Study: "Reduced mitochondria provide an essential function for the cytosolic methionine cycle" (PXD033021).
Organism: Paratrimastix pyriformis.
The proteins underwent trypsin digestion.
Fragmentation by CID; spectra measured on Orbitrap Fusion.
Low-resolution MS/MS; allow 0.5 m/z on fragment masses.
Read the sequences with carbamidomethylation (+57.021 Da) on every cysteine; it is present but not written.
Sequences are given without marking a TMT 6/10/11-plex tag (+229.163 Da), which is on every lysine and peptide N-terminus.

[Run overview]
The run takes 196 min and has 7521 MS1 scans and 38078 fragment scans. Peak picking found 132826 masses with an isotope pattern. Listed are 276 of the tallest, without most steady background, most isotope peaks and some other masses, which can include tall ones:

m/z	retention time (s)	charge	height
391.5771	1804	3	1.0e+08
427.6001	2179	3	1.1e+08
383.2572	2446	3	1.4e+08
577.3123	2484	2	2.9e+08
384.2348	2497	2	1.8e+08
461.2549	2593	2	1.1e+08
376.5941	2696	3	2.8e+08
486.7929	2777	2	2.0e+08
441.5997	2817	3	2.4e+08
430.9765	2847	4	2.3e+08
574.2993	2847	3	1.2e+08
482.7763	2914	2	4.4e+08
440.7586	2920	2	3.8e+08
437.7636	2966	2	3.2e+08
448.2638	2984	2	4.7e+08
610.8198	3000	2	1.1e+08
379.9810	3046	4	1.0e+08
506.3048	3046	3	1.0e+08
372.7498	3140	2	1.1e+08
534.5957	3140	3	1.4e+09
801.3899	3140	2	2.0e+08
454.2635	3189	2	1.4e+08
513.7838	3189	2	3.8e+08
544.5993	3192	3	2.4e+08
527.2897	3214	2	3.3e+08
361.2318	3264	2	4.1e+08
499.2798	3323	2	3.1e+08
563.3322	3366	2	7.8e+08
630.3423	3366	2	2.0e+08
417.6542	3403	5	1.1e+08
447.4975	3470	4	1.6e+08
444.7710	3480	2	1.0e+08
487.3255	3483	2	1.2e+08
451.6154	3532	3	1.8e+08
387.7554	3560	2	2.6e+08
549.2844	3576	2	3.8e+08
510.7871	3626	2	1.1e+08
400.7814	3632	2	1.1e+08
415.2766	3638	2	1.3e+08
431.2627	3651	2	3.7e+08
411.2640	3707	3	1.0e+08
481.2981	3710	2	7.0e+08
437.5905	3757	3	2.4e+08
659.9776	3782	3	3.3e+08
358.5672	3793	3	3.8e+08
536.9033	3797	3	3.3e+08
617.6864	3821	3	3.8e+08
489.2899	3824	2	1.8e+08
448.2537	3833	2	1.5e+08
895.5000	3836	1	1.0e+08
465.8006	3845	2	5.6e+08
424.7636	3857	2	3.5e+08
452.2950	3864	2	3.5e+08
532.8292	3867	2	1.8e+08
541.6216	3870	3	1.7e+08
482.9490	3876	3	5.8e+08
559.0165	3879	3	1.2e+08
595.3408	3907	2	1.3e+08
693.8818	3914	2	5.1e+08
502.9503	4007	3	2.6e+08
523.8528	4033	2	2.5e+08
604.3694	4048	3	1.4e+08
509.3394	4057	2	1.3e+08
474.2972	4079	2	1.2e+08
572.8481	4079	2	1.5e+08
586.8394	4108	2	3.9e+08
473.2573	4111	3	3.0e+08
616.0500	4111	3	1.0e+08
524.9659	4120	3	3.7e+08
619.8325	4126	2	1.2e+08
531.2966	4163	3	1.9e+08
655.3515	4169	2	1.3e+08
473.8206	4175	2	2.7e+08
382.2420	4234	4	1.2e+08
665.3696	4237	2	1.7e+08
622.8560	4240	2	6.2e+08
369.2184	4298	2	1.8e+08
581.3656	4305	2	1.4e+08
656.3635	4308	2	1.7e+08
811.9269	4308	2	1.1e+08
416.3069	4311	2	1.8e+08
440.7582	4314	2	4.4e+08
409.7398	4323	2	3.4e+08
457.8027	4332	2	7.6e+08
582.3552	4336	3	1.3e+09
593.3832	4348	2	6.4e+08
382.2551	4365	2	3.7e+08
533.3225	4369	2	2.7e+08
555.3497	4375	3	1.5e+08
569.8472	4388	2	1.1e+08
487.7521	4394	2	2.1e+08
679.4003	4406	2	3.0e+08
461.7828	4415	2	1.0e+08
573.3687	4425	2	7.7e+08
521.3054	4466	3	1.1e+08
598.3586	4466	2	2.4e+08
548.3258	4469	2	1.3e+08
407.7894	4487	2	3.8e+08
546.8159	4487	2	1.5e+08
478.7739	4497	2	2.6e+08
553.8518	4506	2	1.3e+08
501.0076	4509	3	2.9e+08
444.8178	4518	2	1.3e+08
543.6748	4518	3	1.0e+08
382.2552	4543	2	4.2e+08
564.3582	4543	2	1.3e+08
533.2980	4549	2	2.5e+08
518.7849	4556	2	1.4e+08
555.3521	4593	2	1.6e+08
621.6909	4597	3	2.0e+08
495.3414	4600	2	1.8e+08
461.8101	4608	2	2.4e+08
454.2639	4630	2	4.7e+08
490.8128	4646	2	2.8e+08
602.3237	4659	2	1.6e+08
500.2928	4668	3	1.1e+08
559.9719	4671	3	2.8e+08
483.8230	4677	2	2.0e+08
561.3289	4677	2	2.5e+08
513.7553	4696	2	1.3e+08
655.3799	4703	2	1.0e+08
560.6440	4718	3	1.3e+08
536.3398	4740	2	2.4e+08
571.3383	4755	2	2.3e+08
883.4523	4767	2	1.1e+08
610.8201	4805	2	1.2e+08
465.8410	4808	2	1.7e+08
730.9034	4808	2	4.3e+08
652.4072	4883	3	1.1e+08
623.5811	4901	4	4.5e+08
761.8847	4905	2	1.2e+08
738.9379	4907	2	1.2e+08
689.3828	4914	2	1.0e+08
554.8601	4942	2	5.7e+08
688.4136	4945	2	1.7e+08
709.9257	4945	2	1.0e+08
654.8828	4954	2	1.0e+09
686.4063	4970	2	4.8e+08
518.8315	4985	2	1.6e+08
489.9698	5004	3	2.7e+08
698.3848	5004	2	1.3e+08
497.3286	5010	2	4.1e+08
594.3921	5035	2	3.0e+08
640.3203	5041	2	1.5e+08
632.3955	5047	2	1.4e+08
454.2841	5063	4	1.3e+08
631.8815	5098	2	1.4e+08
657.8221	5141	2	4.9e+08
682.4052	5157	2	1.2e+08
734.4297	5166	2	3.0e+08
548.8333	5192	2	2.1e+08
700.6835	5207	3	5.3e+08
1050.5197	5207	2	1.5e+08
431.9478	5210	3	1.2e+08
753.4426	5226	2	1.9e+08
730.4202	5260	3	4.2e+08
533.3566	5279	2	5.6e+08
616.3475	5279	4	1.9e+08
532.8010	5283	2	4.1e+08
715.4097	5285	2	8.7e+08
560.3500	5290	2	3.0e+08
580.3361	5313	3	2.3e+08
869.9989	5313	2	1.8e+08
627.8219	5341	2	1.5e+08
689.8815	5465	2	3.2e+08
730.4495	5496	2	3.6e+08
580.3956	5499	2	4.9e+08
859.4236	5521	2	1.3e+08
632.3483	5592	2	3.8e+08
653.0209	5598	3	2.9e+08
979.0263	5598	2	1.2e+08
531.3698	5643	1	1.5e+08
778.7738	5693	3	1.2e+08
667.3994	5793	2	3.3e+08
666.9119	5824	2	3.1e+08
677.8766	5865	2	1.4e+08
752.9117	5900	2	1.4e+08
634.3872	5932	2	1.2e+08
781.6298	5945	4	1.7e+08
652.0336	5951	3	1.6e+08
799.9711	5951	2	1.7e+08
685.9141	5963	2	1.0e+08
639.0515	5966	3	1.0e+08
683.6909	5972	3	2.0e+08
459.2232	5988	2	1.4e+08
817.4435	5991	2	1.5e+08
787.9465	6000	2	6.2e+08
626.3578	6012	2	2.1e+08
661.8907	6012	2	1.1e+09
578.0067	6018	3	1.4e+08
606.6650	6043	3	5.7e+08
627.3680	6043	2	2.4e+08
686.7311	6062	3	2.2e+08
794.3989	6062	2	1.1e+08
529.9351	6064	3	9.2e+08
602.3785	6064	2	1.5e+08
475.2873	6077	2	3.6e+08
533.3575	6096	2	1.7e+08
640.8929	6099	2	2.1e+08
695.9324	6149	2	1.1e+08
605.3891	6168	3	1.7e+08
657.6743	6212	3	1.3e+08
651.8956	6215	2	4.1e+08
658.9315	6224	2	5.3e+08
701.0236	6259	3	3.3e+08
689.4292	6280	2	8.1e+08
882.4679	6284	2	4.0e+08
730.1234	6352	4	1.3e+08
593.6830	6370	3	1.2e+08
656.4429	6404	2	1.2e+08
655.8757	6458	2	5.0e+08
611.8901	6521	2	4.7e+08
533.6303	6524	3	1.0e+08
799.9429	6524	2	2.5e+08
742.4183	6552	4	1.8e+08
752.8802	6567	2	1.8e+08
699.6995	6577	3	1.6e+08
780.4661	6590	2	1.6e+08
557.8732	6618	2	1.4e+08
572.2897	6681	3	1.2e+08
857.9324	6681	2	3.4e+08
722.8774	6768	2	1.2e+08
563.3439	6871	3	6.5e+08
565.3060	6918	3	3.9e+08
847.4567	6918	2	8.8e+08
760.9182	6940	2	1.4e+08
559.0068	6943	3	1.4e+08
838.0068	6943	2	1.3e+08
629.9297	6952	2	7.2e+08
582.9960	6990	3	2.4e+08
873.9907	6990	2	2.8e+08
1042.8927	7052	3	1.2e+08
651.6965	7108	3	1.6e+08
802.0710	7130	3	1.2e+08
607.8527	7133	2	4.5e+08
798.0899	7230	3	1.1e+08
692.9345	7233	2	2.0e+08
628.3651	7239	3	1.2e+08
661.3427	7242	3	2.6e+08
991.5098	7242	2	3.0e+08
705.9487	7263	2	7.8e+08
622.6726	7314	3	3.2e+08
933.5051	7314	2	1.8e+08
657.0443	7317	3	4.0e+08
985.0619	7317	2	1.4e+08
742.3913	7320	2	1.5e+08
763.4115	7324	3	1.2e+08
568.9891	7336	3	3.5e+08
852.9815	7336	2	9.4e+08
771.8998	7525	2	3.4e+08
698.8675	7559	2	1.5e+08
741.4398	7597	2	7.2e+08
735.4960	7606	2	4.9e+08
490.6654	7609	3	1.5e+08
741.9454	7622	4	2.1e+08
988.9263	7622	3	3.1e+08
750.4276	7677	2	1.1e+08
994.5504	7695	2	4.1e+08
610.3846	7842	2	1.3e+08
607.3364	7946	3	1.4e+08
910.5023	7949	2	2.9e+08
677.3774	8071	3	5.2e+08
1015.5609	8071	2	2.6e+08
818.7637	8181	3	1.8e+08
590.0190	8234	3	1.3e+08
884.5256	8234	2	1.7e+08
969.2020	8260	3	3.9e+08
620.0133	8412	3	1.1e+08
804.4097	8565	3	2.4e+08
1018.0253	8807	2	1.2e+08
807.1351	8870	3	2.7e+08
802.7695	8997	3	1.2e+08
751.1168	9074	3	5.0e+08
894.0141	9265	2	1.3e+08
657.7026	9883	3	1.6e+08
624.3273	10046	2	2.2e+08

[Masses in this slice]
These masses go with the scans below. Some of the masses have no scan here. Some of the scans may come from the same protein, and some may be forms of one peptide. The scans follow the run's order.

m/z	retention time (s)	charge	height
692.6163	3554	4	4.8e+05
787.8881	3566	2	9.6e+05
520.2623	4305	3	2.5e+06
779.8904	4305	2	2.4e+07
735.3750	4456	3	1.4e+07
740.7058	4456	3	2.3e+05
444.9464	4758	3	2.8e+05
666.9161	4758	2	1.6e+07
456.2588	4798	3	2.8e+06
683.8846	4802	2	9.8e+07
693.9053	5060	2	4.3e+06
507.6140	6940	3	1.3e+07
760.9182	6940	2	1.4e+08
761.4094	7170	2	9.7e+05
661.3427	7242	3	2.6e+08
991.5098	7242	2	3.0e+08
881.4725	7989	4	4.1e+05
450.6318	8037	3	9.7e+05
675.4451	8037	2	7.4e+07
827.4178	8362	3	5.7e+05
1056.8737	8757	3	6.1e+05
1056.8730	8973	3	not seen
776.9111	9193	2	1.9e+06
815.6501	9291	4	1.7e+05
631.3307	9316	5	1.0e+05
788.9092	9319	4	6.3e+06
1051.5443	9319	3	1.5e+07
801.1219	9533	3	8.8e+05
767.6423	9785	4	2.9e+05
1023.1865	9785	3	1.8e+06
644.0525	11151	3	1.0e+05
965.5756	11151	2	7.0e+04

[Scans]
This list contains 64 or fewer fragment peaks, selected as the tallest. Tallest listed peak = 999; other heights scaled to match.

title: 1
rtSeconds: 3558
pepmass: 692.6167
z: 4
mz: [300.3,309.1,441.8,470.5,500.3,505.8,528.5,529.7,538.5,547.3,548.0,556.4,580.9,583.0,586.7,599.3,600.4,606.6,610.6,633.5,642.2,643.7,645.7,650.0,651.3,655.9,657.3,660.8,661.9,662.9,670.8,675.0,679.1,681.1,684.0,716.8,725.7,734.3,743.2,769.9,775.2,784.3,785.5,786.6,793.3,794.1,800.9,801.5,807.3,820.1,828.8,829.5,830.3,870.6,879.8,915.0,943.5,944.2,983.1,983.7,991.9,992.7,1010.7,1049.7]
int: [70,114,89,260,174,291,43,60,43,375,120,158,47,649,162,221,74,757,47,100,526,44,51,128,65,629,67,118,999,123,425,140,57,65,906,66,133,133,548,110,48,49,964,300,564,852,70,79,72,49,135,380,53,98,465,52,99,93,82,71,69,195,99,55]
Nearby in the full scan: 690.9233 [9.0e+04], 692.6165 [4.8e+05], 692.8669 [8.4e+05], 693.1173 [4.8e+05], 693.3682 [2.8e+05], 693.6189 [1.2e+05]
Peptide: AGAAVADPGATATTTAPVAHHAAGAAPGR
Probability correct: 99%
From: Microtubule-associated protein RP/EB family member 1C (PAPYR_1325, A0ABQ8USN1)
Ions assigned: 661.9 y22+++, 785.5 b7+, 606.6 y13++, 793.3 y17++, 743.2 y16++ or b15++, 642.2 y14++, 879.8 y19++, 786.6 b7+ M+1, 470.5 b9++, 599.3 y7+ or b5+, 500.3 b4+, 586.7 y19+++, 556.4 b11++, 828.8 y18++, 769.9 b16-H2O++, 1010.7 b10+, 943.5 y21++, 870.6 y19-H2O++, 983.1 y22-H2O++, 807.3 y9+, 991.9 y22++, 915.0 y20++

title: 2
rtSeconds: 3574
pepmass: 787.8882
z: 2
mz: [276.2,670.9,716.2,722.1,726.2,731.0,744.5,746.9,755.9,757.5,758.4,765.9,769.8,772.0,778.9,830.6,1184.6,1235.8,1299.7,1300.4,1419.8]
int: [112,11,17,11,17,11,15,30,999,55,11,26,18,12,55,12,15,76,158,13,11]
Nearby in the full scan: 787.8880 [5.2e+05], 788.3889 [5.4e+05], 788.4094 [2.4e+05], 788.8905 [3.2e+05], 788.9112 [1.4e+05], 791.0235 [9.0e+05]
Peptide: SGGTTM[Oxidation]YAGIDTR
Probability correct: 60%
From: Actin 2 (PAPYR_5869, A0ABQ8UGT6), if the peptide is right
Ions assigned: 1299.7 b11+, 276.2 y2+, 778.9 precursor-H2O++

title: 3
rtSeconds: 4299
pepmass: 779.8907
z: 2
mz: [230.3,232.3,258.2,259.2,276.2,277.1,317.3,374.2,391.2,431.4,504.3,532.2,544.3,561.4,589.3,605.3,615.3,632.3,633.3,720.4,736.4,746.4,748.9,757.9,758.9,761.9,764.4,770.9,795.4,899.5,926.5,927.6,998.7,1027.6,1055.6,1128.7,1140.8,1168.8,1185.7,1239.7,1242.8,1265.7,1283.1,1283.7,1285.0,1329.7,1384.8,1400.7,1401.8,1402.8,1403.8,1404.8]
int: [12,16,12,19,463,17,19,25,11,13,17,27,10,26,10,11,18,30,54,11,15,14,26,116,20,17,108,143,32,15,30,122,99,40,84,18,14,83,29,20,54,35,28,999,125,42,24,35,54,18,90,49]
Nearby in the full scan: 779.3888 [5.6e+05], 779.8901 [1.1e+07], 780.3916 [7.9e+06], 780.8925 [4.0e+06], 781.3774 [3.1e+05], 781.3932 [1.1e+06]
Peptide: SGGTTMYAGIDTR
Probability correct: 99%
From: Actin 2 (PAPYR_5869, A0ABQ8UGT6)
Ions assigned: 1283.7 b11+, 276.2 y2+, 770.9 precursor-H2O++, 927.6 b7+, 764.4 b6+, 998.7 b8+, 1055.6 b9+, 1168.8 b10+, 1242.8 y12+, 633.3 b5+, 1265.7 b11-H2O+, 795.4 y7+, 632.3 y6+, 926.5 y8+, 1185.7 y11+, 532.2 b4+, 561.4 y5+, 1384.8 b12+

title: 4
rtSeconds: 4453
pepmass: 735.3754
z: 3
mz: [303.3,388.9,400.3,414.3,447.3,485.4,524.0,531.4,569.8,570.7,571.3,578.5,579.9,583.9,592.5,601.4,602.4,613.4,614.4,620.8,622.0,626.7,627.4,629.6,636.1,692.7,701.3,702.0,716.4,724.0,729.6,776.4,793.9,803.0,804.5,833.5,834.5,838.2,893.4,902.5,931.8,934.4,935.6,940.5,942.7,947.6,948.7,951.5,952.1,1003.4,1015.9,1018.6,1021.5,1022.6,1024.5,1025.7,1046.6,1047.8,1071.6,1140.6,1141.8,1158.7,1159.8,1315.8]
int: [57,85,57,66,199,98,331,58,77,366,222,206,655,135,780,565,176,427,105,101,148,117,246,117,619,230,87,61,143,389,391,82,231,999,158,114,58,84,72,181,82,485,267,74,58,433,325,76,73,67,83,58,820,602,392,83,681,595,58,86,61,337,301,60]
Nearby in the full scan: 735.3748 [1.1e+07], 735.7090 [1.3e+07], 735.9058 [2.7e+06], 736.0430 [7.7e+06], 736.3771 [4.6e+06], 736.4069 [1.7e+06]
Peptide: LAAQYGNVHSMSDAQVGAR
Probability correct: 99%
From: Formimidoyltransferase-cyclodeaminase (PAPYR_10839, A0ABQ8U6W1)
Ions assigned: 1021.5 y10+, 592.5 b9++, 1046.6 b8+, 579.9 y11++, 636.1 b10++, 1022.6 y10+ M+1, 601.4 y6+, 934.4 y9+, 947.6 b7+, 613.4 b4+, 729.6 precursor-H2O+++, 1158.7 y11+, 948.7 b7+ M+1, 1159.8 y11+ M+1, 935.6 y9+ M+1, 793.9 b13-NH3++ or b13-H2O++, 602.4 y6+ M+1, 716.4 y7+, 629.6 y12++, 833.5 b6+, 614.4 b4+ M+1, 620.8 y12-NH3++ or y12-H2O++, 485.4 b3+, 701.3 b11++, 388.9 b5++, 838.2 b14++, 1015.9 b18++, 931.8 y18++, 776.4 b5+, 951.5 b16++, 1003.4 y10-H2O+, 414.3 b2+, 834.5 b6+ M+1, 531.4 y15+++, 1018.6 a8+, 303.3 y3+

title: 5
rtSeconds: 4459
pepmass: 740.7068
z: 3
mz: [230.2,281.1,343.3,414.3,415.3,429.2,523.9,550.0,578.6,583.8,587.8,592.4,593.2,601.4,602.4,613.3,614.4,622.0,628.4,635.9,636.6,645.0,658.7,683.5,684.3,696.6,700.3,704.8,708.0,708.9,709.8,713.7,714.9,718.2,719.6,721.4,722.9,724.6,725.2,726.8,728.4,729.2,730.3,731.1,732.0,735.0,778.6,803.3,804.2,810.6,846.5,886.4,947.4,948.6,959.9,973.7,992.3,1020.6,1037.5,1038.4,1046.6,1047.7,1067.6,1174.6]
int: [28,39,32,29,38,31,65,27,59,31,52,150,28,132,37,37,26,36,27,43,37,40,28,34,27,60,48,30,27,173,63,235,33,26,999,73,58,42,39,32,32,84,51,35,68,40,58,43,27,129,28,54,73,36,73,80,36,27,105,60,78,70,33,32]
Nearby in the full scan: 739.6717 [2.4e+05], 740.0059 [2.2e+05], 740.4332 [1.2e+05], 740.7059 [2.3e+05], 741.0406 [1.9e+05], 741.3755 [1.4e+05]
Against scan 4, this peptide measures about 15.99 Da heavier. The peaks in common include that scan's b2+, b4+, b7+, b8+, b9++, b10++ and y6+. Moved by the same mass, divided by the ion's charge: that scan's y10+ to 1037.5, y11+ to 1174.6, y11++ to 587.8.
Peptide: LAAQYGNVHSM[Oxidation]SDAQVGAR
Probability correct: 99%
From: Formimidoyltransferase-cyclodeaminase (PAPYR_10839, A0ABQ8U6W1)
Ions assigned: 713.7 y14-H2O++, 592.4 b9++, 601.4 y6+, 810.6 b13++, 1037.5 y10+, 1046.6 b8+, 947.4 b7+, 1038.4 y10+ M+1, 722.9 y14++, 587.8 y11++, 803.3 y8+, 635.9 b10++, 602.4 y6+ M+1, 613.3 b4+, 948.6 b7+ M+1, 1174.6 y11+, 343.3 b1+, 414.3 b2+, 804.2 y8+ M+1

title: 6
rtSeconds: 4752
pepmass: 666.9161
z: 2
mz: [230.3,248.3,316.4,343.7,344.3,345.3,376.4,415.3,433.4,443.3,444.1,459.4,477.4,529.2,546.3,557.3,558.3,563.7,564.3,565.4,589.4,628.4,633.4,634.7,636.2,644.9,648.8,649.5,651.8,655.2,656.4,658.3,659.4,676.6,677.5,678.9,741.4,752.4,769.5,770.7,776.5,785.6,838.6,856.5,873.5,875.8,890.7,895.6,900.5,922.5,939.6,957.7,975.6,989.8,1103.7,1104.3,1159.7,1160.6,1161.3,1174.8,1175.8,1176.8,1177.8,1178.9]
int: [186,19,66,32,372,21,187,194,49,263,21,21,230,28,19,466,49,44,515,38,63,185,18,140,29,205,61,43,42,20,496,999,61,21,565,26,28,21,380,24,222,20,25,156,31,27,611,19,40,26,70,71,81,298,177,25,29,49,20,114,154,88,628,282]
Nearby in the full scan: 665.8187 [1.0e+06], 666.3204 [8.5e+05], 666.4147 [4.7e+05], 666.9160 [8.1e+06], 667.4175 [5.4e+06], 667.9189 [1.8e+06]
Peptide: NVNVLSTK
Probability correct: 99%
From: Formimidoyltransferase-cyclodeaminase (PAPYR_10839, A0ABQ8U6W1)
Ions assigned: 658.3 precursor-H2O++, 890.7 y6+, 677.5 y4+, 564.3 y3+, 656.4 b4+, 557.3 b3+, 769.5 b5+, 344.3 b1+, 989.8 y7+, 443.3 b2+, 477.4 y2+, 776.5 y5+, 415.3 a2+, 376.4 y1+, 628.4 a4+, 856.5 b6+, 957.7 b7+, 939.6 b7-H2O+, 316.4 a1+, 558.3 b3+ M+1, 565.4 y3+ M+1, 873.5 y6-NH3+, 529.2 a3+, 838.6 b6-H2O+, 752.4 b5-NH3+, 459.4 y2-H2O+, 546.3 y3-H2O+

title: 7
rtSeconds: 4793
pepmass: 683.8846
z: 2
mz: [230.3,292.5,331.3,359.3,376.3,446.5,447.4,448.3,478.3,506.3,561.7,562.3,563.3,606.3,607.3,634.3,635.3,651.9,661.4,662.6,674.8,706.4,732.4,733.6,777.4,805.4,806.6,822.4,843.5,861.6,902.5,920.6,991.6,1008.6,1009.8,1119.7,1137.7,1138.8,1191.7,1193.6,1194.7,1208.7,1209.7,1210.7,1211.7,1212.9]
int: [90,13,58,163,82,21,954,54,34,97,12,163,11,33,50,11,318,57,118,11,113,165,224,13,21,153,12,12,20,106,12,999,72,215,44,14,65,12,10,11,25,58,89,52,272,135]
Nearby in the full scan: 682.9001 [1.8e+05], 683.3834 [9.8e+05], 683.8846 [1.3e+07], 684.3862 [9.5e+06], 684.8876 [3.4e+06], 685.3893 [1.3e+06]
Peptide: EFEAVDAK
Probability correct: 99%
From: Formimidoyltransferase-cyclodeaminase (PAPYR_10839, A0ABQ8U6W1)
Ions assigned: 920.6 b6+, 447.4 y2+, 635.3 b3+, 732.4 y5+, 1008.6 y7+, 706.4 b4+, 359.3 b1+, 562.3 y3+, 805.4 b5+, 661.4 y4+, 674.8 precursor-H2O++, 861.6 y6+, 506.3 b2+, 376.3 y1+, 448.3 y2+ M+1, 607.3 a3+, 1009.8 y7+ M+1, 478.3 a2+, 777.4 a5+, 843.5 y6-H2O+, 733.6 y5+ M+1, 902.5 b6-H2O+, 806.6 b5+ M+1, 563.3 y3+ M+1

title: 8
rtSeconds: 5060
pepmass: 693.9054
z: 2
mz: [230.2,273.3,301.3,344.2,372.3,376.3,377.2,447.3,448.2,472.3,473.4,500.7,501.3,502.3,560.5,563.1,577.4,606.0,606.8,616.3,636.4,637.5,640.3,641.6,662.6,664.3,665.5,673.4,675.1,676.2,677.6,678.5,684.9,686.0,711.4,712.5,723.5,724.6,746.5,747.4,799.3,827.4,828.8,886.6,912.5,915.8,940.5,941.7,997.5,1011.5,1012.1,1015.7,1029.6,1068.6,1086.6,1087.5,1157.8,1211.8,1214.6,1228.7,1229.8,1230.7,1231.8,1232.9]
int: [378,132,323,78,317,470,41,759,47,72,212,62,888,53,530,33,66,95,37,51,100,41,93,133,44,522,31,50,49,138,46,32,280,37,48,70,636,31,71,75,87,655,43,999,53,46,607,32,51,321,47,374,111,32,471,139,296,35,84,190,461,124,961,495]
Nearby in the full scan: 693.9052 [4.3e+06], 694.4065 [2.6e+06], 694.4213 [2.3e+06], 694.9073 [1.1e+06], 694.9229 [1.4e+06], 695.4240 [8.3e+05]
Peptide: AAEYYIAK
Probability correct: 99%
From: Formimidoyltransferase-cyclodeaminase (PAPYR_10839, A0ABQ8U6W1)
Ions assigned: 886.6 y5+, 501.3 b3+, 447.3 y2+, 827.4 b5+, 723.5 y4+, 940.5 b6+, 560.5 y3+, 664.3 b4+, 1086.6 y7+, 376.3 y1+, 1015.7 y6+, 301.3 b1+, 1011.5 b7+, 372.3 b2+, 684.9 precursor-H2O++, 473.4 a3+, 1087.5 y7+ M+1, 273.3 a1+, 636.4 a4+, 344.2 a2+, 912.5 a6+, 502.3 b3+ M+1, 997.5 y6-H2O+, 448.2 y2+ M+1, 377.2 y1+ M+1, 1068.6 y7-H2O+, 724.6 y4+ M+1, 665.5 b4+ M+1

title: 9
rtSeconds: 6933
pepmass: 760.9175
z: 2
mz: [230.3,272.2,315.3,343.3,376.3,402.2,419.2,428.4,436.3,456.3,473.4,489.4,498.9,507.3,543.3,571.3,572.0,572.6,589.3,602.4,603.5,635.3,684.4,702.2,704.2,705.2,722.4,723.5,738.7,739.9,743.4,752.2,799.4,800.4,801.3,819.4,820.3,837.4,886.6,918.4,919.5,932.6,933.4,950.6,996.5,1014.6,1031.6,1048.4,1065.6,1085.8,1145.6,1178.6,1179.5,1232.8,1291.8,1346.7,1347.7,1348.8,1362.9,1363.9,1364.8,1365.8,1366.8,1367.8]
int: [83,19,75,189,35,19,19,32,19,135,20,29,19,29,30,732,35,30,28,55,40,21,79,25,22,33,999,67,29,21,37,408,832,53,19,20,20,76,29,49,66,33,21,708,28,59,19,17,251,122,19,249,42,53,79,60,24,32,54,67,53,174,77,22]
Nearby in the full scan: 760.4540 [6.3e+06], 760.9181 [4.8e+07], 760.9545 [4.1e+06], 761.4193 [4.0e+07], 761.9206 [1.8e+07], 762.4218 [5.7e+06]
Peptide: LIDLDSQAFNR
Probability correct: 99%
From: Formimidoyltransferase-cyclodeaminase (PAPYR_10839, A0ABQ8U6W1)
Ions assigned: 722.4 y6+, 799.4 b5+, 571.3 b3+, 950.6 y8+, 752.2 precursor-H2O++, 1065.6 y9+, 1178.6 y10+, 343.3 b1+, 456.3 b2+, 1085.8 b8+, 684.4 b4+, 837.4 y7+, 315.3 a1+, 723.5 y6+ M+1, 1346.7 b10+, 1014.6 b7+, 800.4 b5+ M+1, 1232.8 b9+, 1179.5 y10+ M+1, 932.6 y8-H2O+, 428.4 a2+, 543.3 a3+, 507.3 y4+, 489.4 y4-H2O+, 886.6 b6+, 996.5 b7-H2O+, 1347.7 b10+ M+1, 635.3 y5+, 819.4 y7-H2O+, 436.3 y3+, 419.2 y3-NH3+

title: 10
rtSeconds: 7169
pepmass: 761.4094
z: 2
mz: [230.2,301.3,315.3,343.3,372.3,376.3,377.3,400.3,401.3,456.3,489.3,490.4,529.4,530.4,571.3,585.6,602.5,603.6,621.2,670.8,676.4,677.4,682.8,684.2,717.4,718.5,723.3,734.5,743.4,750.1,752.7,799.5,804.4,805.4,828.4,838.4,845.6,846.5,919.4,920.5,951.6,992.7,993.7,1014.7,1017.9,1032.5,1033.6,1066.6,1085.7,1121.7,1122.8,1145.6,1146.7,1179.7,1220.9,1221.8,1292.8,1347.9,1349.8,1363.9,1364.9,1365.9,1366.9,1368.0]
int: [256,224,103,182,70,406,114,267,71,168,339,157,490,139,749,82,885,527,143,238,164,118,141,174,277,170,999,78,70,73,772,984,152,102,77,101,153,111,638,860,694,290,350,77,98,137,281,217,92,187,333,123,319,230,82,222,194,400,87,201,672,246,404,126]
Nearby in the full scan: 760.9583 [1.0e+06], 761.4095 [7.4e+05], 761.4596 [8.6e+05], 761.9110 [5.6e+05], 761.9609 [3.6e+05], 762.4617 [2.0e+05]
Compared with scan 9, the neutral mass is about 0.98 Da heavier. Shared peaks include that scan's b1+, b2+, b3+, b5+, b7+ and b8+.
Peptide: LIDLDSQAFN[Deamidated]R
Probability correct: 95%
From: Formimidoyltransferase-cyclodeaminase (PAPYR_10839, A0ABQ8U6W1)
Ions assigned: 723.3 y6+, 799.5 b5+, 752.7 precursor-H2O++, 571.3 b3+, 951.6 y8+, 1347.9 b10+, 1179.7 y10+, 1066.6 y9+, 343.3 b1+, 456.3 b2+, 315.3 a1+, 838.4 y7+, 1085.7 b8+, 1014.7 b7+

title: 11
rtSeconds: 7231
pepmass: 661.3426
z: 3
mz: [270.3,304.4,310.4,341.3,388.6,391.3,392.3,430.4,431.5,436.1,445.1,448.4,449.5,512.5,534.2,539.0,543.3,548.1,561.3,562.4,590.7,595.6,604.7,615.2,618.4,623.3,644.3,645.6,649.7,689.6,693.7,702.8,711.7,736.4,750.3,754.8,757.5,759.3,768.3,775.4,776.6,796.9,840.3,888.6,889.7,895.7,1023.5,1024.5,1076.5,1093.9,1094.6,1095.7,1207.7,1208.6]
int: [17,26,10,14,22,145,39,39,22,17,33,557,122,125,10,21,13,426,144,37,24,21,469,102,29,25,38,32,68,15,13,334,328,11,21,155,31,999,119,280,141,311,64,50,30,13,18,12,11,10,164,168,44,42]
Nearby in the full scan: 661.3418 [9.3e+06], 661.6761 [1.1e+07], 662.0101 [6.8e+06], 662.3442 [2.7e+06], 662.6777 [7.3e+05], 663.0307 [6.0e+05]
Peptide: TYEMPDGAIITLGSER
Probability correct: 99%
From: Actin 2 (PAPYR_5869, A0ABQ8UGT6)
Ions assigned: 759.3 b12-H2O++, 448.4 y4+, 604.7 b9++, 548.1 b8++, 702.8 b11-H2O++, 711.7 b11++, 796.9 b13++, 775.4 y7+, 1094.6 b8+, 391.3 y3+, 561.3 y5+, 776.6 y7+ M+1, 512.5 b7++, 449.5 y4+ M+1, 768.3 b12++, 615.2 y12++, 888.6 y8+, 1207.7 b9+, 1208.6 b9+ M+1, 392.3 y3+ M+1, 430.4 y4-H2O+, 562.4 y5+ M+1, 445.1 y8++, 757.5 y7-H2O+, 889.7 y8+ M+1, 304.4 y2+, 623.3 b3+, 539.0 b8-H2O++, 1023.5 b7+, 1024.5 b7+ M+1

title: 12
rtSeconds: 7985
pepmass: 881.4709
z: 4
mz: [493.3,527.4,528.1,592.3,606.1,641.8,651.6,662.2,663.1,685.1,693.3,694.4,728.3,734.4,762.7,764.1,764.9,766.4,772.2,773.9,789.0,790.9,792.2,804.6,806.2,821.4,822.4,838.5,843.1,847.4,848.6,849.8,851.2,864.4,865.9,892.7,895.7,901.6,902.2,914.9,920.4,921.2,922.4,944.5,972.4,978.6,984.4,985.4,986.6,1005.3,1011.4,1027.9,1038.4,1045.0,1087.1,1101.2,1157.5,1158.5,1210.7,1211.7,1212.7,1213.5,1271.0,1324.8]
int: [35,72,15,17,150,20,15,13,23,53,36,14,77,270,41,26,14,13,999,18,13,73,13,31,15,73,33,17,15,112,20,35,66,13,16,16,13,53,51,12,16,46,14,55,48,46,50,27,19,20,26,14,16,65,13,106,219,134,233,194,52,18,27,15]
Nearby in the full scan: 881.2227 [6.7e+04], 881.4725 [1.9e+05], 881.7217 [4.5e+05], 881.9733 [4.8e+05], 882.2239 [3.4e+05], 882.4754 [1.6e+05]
Peptide: IVRPEWKPDFGPATFLPEYGATVTGCR
Probability correct: 99%
From: Formimidoyltransferase-cyclodeaminase (PAPYR_10839, A0ABQ8U6W1)
Ions assigned: 772.2 b16+++, 734.4 b15+++, 1210.7 y11+, 1157.5 b16++, 1211.7 y11+ M+1, 606.1 y11++, 847.4 b18+++, 821.4 y8+, 984.4 y9+, 972.4 y18++, 693.3 y6+, 493.3 y4+, 822.4 y8+ M+1, 985.4 y9+ M+1, 694.4 y6+ M+1

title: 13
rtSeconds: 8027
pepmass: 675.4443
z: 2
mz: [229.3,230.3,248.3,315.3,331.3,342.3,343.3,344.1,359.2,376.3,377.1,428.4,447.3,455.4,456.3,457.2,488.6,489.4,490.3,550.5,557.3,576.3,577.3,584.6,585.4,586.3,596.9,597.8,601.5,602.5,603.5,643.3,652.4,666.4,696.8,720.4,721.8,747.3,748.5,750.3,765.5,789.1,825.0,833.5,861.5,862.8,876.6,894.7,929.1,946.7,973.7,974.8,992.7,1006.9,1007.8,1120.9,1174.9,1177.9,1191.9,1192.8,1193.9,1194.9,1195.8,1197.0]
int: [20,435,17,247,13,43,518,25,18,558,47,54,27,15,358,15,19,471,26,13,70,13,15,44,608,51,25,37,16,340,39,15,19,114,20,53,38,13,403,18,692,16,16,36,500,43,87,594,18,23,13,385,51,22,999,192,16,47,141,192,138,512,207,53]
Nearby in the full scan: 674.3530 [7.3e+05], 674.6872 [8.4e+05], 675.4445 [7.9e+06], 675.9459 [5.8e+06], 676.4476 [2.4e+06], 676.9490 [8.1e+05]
Peptide: IIEYLIK
Probability correct: 99%
From: Formimidoyltransferase-cyclodeaminase (PAPYR_10839, A0ABQ8U6W1)
Ions assigned: 1007.8 y6+, 765.5 y4+, 585.4 b3+, 894.7 y5+, 376.3 y1+, 343.3 b1+, 861.5 b5+, 489.4 y2+, 748.5 b4+, 974.8 b6+, 456.3 b2+, 602.5 y3+, 315.3 a1+, 666.4 precursor-H2O++, 876.6 y5-H2O+, 557.3 a3+, 428.4 a2+, 720.4 a4+, 586.3 b3+ M+1, 377.1 y1+ M+1, 603.5 y3+ M+1, 833.5 a5+, 490.3 y2+ M+1, 946.7 a6+, 457.2 b2+ M+1

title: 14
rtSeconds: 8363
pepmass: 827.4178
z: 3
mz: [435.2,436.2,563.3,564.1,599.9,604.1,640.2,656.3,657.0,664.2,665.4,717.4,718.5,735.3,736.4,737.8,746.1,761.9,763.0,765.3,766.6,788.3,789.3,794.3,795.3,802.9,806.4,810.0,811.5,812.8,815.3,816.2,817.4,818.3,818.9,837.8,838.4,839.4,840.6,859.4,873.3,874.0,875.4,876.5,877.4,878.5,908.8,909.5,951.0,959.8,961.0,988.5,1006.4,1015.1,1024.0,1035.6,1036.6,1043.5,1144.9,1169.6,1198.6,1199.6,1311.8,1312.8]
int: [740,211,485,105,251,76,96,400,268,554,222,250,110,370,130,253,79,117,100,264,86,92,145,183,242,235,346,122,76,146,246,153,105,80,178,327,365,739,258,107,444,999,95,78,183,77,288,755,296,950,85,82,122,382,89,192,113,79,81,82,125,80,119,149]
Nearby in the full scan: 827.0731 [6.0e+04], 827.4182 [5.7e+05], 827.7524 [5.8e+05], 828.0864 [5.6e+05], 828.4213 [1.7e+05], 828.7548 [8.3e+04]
Peptide: EM[Oxidation]YGIPVYLYEAAATQPYR
Probability correct: 99%
From: Formimidoyltransferase-cyclodeaminase (PAPYR_10839, A0ABQ8U6W1)
Ions assigned: 959.8 b15++, 435.2 y3+, 839.4 b5+, 664.2 y5+, 563.3 y4+, 873.3 b13++, 656.3 b9++, 735.3 y6+, 838.4 b12++, 806.4 y7+, 737.8 b10++, 717.4 y6-H2O+, 665.4 y5+ M+1, 436.2 y3+ M+1, 1035.6 b7+, 877.4 y8+, 736.4 y6+ M+1, 1198.6 b8+, 1006.4 y9+, 1311.8 b9+, 1036.6 b7+ M+1, 718.5 y6-H2O+ M+1, 859.4 y8-H2O+, 1169.6 y10+, 1199.6 b8+ M+1, 811.5 a5+

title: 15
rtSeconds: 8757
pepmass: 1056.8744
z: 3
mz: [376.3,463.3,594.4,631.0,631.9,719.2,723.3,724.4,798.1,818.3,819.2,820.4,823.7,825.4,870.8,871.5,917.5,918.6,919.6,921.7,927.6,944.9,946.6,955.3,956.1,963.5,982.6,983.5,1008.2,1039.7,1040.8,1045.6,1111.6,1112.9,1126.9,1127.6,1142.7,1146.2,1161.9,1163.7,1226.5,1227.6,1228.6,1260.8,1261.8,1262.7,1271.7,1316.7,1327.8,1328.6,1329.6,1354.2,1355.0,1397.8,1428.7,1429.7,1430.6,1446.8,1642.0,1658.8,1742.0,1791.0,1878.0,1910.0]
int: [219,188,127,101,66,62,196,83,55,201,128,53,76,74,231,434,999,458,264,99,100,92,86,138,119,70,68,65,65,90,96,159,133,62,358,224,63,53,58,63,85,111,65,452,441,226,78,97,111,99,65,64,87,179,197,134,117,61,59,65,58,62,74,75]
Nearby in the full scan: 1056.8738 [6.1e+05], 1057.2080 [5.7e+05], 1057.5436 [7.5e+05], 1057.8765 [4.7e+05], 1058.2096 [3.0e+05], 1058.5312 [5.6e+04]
Peptide: M[Oxidation]GAVDVVPFVPVANVTTDECVEMSK
Probability correct: 99%
From: Formimidoyltransferase-cyclodeaminase (PAPYR_10839, A0ABQ8U6W1)
Ions assigned: 917.5 b7+, 918.6 b7+ M+1, 1260.8 b10+, 1261.8 b10+ M+1, 1126.9 y18++, 376.3 y1+, 818.3 b6+, 1428.7 y10+, 723.3 y4+, 463.3 y2+, 955.3 y15++, 1429.7 y10+ M+1, 1111.6 y7+, 819.2 b6+ M+1, 594.4 y3+, 1327.8 y9+, 631.0 b10++, 1328.6 y9+ M+1, 921.7 b16++, 1226.5 y8+, 724.4 y4+ M+1, 982.6 y6+, 719.2 b5+, 1642.0 b14+

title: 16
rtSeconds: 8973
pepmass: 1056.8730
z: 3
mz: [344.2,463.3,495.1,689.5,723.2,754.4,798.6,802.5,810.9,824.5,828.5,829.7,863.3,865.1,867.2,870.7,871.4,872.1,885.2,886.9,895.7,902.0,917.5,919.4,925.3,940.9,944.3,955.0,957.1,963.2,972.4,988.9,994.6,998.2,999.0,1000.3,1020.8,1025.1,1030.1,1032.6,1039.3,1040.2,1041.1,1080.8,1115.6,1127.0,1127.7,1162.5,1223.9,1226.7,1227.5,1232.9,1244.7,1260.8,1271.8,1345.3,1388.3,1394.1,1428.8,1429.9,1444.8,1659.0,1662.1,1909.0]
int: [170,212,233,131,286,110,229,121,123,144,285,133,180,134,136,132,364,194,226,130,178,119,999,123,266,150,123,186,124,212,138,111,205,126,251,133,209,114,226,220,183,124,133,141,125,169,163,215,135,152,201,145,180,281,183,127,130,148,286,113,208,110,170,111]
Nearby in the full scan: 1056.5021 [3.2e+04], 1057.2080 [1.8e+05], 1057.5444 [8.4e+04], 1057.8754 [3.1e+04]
The same precursor as scan 15, but 4 min later. Recurring here: that scan's b7+, b10+, y2+, y4+, y8+, y10+, y15++ and y18++.
Peptide: M[Oxidation]GAVDVVPFVPVANVTTDECVEMSK
Probability correct: 85%
From: Formimidoyltransferase-cyclodeaminase (PAPYR_10839, A0ABQ8U6W1)
Ions assigned: 917.5 b7+, 871.4 b15++, 723.2 y4+, 1428.8 y10+, 1260.8 b10+, 963.2 b17-H2O++, 463.3 y2+, 1020.8 b18-H2O++, 955.0 y15++, 1127.0 y18++, 1226.7 y8+, 972.4 b17++, 1223.9 b21++, 1429.9 y10+ M+1, 1909.0 y15+

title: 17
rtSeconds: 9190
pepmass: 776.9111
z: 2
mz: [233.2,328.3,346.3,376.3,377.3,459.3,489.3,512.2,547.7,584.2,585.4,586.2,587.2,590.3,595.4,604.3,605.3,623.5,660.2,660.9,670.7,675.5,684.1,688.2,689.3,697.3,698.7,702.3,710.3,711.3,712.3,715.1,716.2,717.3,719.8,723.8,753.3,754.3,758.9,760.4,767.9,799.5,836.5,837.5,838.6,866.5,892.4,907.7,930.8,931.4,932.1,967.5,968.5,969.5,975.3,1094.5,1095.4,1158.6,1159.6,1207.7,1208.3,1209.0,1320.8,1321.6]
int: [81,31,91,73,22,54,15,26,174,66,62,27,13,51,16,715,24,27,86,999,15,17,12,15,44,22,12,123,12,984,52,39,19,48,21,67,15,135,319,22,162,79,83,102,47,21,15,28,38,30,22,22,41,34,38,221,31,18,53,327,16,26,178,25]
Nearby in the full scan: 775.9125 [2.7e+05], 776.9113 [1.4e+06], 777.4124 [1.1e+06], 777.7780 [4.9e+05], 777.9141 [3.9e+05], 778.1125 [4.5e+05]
Compared with scan 11, this peptide measures about 429.20 Da lighter. Shared peaks include scan 11's b3+, b8+ and b9+. Moved by the same mass: that scan's y7+ to 346.3 (y3+ here), y8+ to 459.3 (y4+ here).
Peptide: TYEMPDGAIITL
Probability correct: 99%
From: Actin 2 (PAPYR_5869, A0ABQ8UGT6)
Ions assigned: 1207.7 b9+, 1094.5 b8+, 1320.8 b10+, 767.9 precursor-H2O++, 754.3 b4+, 702.3 y7+, 346.3 y3+, 233.2 y2+, 799.5 y8+, 459.3 y4+, 328.3 y3-H2O+, 1095.4 b8+ M+1, 623.5 b3+, 1321.6 b10+ M+1, 595.4 a3+

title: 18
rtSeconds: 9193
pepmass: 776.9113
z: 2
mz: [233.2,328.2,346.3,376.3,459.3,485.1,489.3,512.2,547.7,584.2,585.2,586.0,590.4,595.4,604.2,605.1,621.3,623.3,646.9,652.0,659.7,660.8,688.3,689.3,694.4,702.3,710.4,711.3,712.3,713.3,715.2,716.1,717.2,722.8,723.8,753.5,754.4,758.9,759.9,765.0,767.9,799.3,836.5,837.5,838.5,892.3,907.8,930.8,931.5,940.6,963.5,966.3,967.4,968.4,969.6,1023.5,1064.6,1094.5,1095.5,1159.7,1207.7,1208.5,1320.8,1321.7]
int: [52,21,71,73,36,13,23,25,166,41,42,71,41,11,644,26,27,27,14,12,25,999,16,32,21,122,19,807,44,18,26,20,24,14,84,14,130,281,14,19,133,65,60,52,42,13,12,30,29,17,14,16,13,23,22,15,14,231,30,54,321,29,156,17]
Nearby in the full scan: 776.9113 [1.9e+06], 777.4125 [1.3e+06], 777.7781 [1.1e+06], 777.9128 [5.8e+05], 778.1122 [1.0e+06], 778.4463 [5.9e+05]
The same precursor as scan 17 and at about the same time. Recurring here: that scan's b8+, b9+, b10+, y2+, y3+, y4+, y7+ and y8+.
Peptide: TYEMPDGAIITL
Probability correct: 99%
From: Actin 2 (PAPYR_5869, A0ABQ8UGT6)
Ions assigned: 1207.7 b9+, 1094.5 b8+, 1320.8 b10+, 767.9 precursor-H2O++, 754.4 b4+, 702.3 y7+, 346.3 y3+, 799.3 y8+, 233.2 y2+, 459.3 y4+, 1095.5 b8+ M+1, 1208.5 b9+ M+1, 623.3 b3+, 328.2 y3-H2O+, 1321.7 b10+ M+1, 1023.5 b7+

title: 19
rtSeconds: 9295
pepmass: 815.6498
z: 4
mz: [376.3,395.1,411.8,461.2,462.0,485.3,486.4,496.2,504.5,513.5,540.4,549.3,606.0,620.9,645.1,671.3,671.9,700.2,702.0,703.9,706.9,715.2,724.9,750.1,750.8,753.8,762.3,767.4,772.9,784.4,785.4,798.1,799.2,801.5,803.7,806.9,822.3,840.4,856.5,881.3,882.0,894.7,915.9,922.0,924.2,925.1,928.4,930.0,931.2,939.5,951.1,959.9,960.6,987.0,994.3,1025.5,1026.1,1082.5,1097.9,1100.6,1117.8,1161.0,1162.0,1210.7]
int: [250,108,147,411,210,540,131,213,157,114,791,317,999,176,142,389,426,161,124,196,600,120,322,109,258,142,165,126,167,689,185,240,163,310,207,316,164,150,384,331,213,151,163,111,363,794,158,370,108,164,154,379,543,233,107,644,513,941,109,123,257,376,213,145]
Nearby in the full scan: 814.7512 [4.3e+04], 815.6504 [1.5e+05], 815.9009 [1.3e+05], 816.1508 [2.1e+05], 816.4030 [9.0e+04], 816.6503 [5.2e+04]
Peptide: SPAPGGGSVSALMASCGAALGEM[Oxidation]VGW[Trp->Kynurenin]LTYGR
Probability correct: 85%
From: Formimidoyltransferase-cyclodeaminase (PAPYR_10839, A0ABQ8U6W1)
Ions assigned: 1025.5 y19++, 485.3 b3+, 856.5 y7+, 959.9 y18++, 1161.0 y22++, 930.0 b19++, 924.2 y17++, 881.3 y16++, 750.8 b15++, 1117.8 y21++, 496.2 y4+, 939.5 b9+, 894.7 b18++, 840.4 b8+, 1210.7 b12+ or y23++, 645.1 y11++, 486.4 b3+ M+1, 395.1 y3+

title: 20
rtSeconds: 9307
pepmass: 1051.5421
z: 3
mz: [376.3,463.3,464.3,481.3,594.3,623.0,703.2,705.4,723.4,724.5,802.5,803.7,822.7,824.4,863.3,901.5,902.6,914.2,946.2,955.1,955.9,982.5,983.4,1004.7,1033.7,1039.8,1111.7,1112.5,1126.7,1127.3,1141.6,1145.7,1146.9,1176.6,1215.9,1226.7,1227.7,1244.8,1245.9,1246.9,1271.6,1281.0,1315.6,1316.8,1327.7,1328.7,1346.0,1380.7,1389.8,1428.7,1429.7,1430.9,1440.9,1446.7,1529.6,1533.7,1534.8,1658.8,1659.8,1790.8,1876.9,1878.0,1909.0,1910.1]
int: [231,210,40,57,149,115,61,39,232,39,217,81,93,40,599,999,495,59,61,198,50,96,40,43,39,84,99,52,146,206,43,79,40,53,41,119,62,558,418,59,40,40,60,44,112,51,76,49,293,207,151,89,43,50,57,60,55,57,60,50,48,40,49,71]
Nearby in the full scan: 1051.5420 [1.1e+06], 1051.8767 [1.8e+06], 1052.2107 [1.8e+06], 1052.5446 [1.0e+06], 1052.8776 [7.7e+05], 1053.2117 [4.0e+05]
Against scan 16, the neutral mass is about 15.99 Da lighter. Recurring here: scan 16's y2+, y4+, y10+, y15+ and y18++. Shifted by that mass, divided by the ion's charge: that scan's b7+ to 901.5, b10+ to 1244.8, b15++ to 863.3.
Peptide: MGAVDVVPFVPVANVTTDECVEMSK
Probability correct: 99%
From: Formimidoyltransferase-cyclodeaminase (PAPYR_10839, A0ABQ8U6W1)
Ions assigned: 901.5 b7+, 863.3 b15++, 1244.8 b10+, 902.6 b7+ M+1, 1245.9 b10+ M+1, 723.4 y4+, 376.3 y1+, 802.5 b6+, 463.3 y2+, 1428.7 y10+, 955.1 y15++ or b17-H2O++, 1429.7 y10+ M+1, 594.3 y3+, 1126.7 y18++, 1226.7 b10-H2O+ or y8+, 623.0 b10++, 1327.7 y9+, 1111.7 y7+, 982.5 y6+, 822.7 y5+, 803.7 b6+ M+1, 1145.7 b9+, 1910.1 b17-NH3+, 946.2 y15-H2O++, 1112.5 y7+ M+1, 1328.7 y9+ M+1, 1909.0 y15+, 1440.9 b12+, 1004.7 y16++, 1146.9 b9+ M+1, 983.4 y6+ M+1, 464.3 y2+ M+1, 724.5 y4+ M+1, 705.4 y4-H2O+

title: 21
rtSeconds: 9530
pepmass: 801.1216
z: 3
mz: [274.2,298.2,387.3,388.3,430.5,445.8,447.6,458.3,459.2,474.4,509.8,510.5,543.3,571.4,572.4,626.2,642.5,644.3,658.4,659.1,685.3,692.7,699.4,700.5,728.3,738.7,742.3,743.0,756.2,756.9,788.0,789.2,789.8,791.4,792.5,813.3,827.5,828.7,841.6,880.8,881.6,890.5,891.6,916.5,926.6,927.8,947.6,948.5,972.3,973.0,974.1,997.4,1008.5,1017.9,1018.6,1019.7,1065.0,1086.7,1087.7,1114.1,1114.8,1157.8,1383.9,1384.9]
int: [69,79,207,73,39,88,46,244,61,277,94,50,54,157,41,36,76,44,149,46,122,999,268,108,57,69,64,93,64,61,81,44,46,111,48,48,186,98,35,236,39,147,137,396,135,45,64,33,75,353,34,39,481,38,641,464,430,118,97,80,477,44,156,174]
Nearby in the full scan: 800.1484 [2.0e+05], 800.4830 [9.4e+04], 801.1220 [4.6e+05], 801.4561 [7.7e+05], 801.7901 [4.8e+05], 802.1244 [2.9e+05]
Peptide: TVLTFVGAPEACVQGALALVR
Probability correct: 99%
From: Formimidoyltransferase-cyclodeaminase (PAPYR_10839, A0ABQ8U6W1)
Ions assigned: 692.7 y13++, 1018.6 b8+, 1008.5 b18++, 1019.7 b8+ M+1, 1065.0 b19++, 916.5 b16++, 973.0 b17++, 474.4 b7++, 699.4 y7+, 458.3 y4+, 880.8 b15++, 387.3 y3+, 827.5 y8+, 571.4 y5+, 658.4 b11++, 890.5 b6+, 926.6 y9+, 1086.7 y10+, 791.4 b5+, 700.5 y7+ M+1, 828.7 y8+ M+1, 509.8 b8++, 445.8 b6++, 788.0 b13++, 1114.1 b20++, 642.5 y6+, 388.3 y3+ M+1, 274.2 y2+, 947.6 b7+, 459.2 y4+ M+1, 543.3 b3+, 792.5 b5+ M+1, 927.8 y9+ M+1, 1157.8 y11+, 572.4 y5+ M+1, 948.5 b7+ M+1

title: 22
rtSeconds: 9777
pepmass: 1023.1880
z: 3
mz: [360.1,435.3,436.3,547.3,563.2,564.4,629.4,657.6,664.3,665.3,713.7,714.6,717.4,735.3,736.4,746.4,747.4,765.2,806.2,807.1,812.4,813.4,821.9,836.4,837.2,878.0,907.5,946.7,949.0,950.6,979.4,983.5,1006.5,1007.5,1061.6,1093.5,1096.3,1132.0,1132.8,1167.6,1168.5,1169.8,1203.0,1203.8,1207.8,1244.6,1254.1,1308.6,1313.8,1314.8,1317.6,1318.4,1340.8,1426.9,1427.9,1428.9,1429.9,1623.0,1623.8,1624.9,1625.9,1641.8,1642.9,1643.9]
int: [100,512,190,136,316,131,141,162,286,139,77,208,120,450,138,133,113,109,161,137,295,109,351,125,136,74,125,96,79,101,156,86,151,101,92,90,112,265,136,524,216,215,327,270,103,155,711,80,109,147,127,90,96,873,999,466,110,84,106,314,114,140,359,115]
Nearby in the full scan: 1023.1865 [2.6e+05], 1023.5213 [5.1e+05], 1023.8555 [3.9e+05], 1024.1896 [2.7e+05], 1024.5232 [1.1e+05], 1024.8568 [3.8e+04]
Relative to scan 14, this peptide measures about 587.31 Da heavier. Recurring here: that scan's y3+, y4+, y5+, y6+, y7+ and y9+. Moved by the same mass, divided by the ion's charge: scan 14's b5+ to 1426.9 (b11+ here), b7+ to 1623.0 (b13+ here), b12++ to 1132.0 (b18++ here).
Peptide: FGQLAAEM[Oxidation]YGIPVYLYEAAATQPYR
Probability correct: 99%
From: Formimidoyltransferase-cyclodeaminase (PAPYR_10839, A0ABQ8U6W1)
Ions assigned: 1426.9 b11+, 1254.1 y22++, 435.3 y3+, 735.3 y6+, 821.9 y14++, 1203.0 b20++, 563.2 y4+, 812.4 b13++ or y14-H2O++, 664.3 y5+, 1132.0 b18++, 436.3 y3+ M+1, 657.6 b10++ or b4-H2O+, 806.2 y7+, 1006.5 y9+, 1641.8 y14+, 665.3 y5+ M+1, 736.4 y6+ M+1, 746.4 b5+, 564.4 y4+ M+1, 1317.6 y23++ or b22++, 717.4 y6-H2O+, 1096.3 b17++, 1313.8 b10+, 1007.5 y9+ M+1, 946.7 b7+, 1061.6 y18++, 1093.5 b8+, 1623.0 b13+, 713.7 b11++, 878.0 y15++

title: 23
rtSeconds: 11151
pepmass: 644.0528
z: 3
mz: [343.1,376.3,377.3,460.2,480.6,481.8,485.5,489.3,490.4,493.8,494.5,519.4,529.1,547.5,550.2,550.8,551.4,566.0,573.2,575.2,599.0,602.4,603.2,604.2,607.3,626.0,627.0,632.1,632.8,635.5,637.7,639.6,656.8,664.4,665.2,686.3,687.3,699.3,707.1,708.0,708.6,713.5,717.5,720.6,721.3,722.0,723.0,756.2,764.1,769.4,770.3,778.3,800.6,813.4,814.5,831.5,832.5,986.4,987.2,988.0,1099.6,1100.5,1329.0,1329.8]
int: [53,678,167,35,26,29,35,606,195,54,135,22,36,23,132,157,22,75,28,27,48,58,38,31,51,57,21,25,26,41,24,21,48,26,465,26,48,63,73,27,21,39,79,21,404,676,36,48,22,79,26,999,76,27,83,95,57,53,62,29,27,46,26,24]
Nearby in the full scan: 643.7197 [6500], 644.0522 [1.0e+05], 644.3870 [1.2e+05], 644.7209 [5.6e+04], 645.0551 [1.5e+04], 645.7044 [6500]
Peptide: TELLNWLNDLLK
Probability correct: 99%
From: Microtubule-associated protein RP/EB family member 1C (PAPYR_1325, A0ABQ8USN1)
Ions assigned: 778.3 b11++, 376.3 y1+, 489.3 y2+, 665.2 b9++, 721.3 b10++, 490.4 y2+ M+1, 377.3 y1+ M+1, 550.8 b7++, 831.5 y5+, 814.5 y5-NH3+, 717.5 y4+, 566.0 y7++, 602.4 y3+, 832.5 y5+ M+1, 493.8 b6++, 460.2 b2+, 1099.6 b7+

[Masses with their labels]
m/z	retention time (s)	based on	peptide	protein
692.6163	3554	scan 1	AGAAVADPGATATTTAPVAHHAAGAAPGR	Microtubule-associated protein RP/EB family member 1C (A0ABQ8USN1)
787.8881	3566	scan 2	SGGTTM[Oxidation]YAGIDTR (uncertain)	Actin 2 (A0ABQ8UGT6), if the peptide is right
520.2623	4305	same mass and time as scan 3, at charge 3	SGGTTMYAGIDTR	Actin 2 (A0ABQ8UGT6)
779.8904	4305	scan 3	SGGTTMYAGIDTR	Actin 2 (A0ABQ8UGT6)
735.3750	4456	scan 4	LAAQYGNVHSMSDAQVGAR	Formimidoyltransferase-cyclodeaminase (A0ABQ8U6W1)
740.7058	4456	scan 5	LAAQYGNVHSM[Oxidation]SDAQVGAR	Formimidoyltransferase-cyclodeaminase (A0ABQ8U6W1)
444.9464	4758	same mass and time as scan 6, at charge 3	NVNVLSTK	Formimidoyltransferase-cyclodeaminase (A0ABQ8U6W1)
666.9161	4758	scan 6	NVNVLSTK	Formimidoyltransferase-cyclodeaminase (A0ABQ8U6W1)
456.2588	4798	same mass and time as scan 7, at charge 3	EFEAVDAK	Formimidoyltransferase-cyclodeaminase (A0ABQ8U6W1)
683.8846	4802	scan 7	EFEAVDAK	Formimidoyltransferase-cyclodeaminase (A0ABQ8U6W1)
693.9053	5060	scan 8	AAEYYIAK	Formimidoyltransferase-cyclodeaminase (A0ABQ8U6W1)
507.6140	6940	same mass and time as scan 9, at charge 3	LIDLDSQAFNR	Formimidoyltransferase-cyclodeaminase (A0ABQ8U6W1)
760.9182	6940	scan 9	LIDLDSQAFNR	Formimidoyltransferase-cyclodeaminase (A0ABQ8U6W1)
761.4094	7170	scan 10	LIDLDSQAFN[Deamidated]R	Formimidoyltransferase-cyclodeaminase (A0ABQ8U6W1)
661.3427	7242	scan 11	TYEMPDGAIITLGSER	Actin 2 (A0ABQ8UGT6)
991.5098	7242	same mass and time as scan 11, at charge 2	TYEMPDGAIITLGSER	Actin 2 (A0ABQ8UGT6)
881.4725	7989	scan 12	IVRPEWKPDFGPATFLPEYGATVTGCR	Formimidoyltransferase-cyclodeaminase (A0ABQ8U6W1)
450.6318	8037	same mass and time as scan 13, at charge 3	IIEYLIK	Formimidoyltransferase-cyclodeaminase (A0ABQ8U6W1)
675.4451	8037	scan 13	IIEYLIK	Formimidoyltransferase-cyclodeaminase (A0ABQ8U6W1)
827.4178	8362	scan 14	EM[Oxidation]YGIPVYLYEAAATQPYR	Formimidoyltransferase-cyclodeaminase (A0ABQ8U6W1)
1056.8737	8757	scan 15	M[Oxidation]GAVDVVPFVPVANVTTDECVEMSK	Formimidoyltransferase-cyclodeaminase (A0ABQ8U6W1)
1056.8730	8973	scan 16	M[Oxidation]GAVDVVPFVPVANVTTDECVEMSK	Formimidoyltransferase-cyclodeaminase (A0ABQ8U6W1)
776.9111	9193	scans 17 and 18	TYEMPDGAIITL	Actin 2 (A0ABQ8UGT6)
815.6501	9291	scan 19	SPAPGGGSVSALMASCGAALGEM[Oxidation]VGW[Trp->Kynurenin]LTYGR	Formimidoyltransferase-cyclodeaminase (A0ABQ8U6W1)
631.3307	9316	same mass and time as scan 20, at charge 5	MGAVDVVPFVPVANVTTDECVEMSK	Formimidoyltransferase-cyclodeaminase (A0ABQ8U6W1)
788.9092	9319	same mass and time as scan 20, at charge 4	MGAVDVVPFVPVANVTTDECVEMSK	Formimidoyltransferase-cyclodeaminase (A0ABQ8U6W1)
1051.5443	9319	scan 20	MGAVDVVPFVPVANVTTDECVEMSK	Formimidoyltransferase-cyclodeaminase (A0ABQ8U6W1)
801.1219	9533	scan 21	TVLTFVGAPEACVQGALALVR	Formimidoyltransferase-cyclodeaminase (A0ABQ8U6W1)
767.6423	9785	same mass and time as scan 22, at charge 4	FGQLAAEM[Oxidation]YGIPVYLYEAAATQPYR	Formimidoyltransferase-cyclodeaminase (A0ABQ8U6W1)
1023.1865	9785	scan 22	FGQLAAEM[Oxidation]YGIPVYLYEAAATQPYR	Formimidoyltransferase-cyclodeaminase (A0ABQ8U6W1)
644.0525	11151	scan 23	TELLNWLNDLLK	Microtubule-associated protein RP/EB family member 1C (A0ABQ8USN1)
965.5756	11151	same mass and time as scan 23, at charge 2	TELLNWLNDLLK	Microtubule-associated protein RP/EB family member 1C (A0ABQ8USN1)

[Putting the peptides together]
- Scans 1 and 23: 2 peptides of Microtubule-associated protein RP/EB family member 1C (PAPYR_1325, A0ABQ8USN1). These scans cover residues 19-30 and 146-174 of its 365 residues.
- Scans 3, 11, 17 and 18: 3 peptides of Actin 2 (PAPYR_5869, A0ABQ8UGT6). These scans cover residues 326-341 and 387-399 of its 462 residues. Scan 2 may belong here too.
- Scans 4, 5, 6, 7, 8, 9, 10, 12, 13, 14, 15, 16, 19, 20, 21 and 22: 12 peptides of Formimidoyltransferase-cyclodeaminase (PAPYR_10839, A0ABQ8U6W1). These scans cover residues 47-67, 85-109, 111-135, 153-179, 186-193, 281-288, 321-327, 348-378, 380-387, 405-415 and 459-477 of its 540 residues.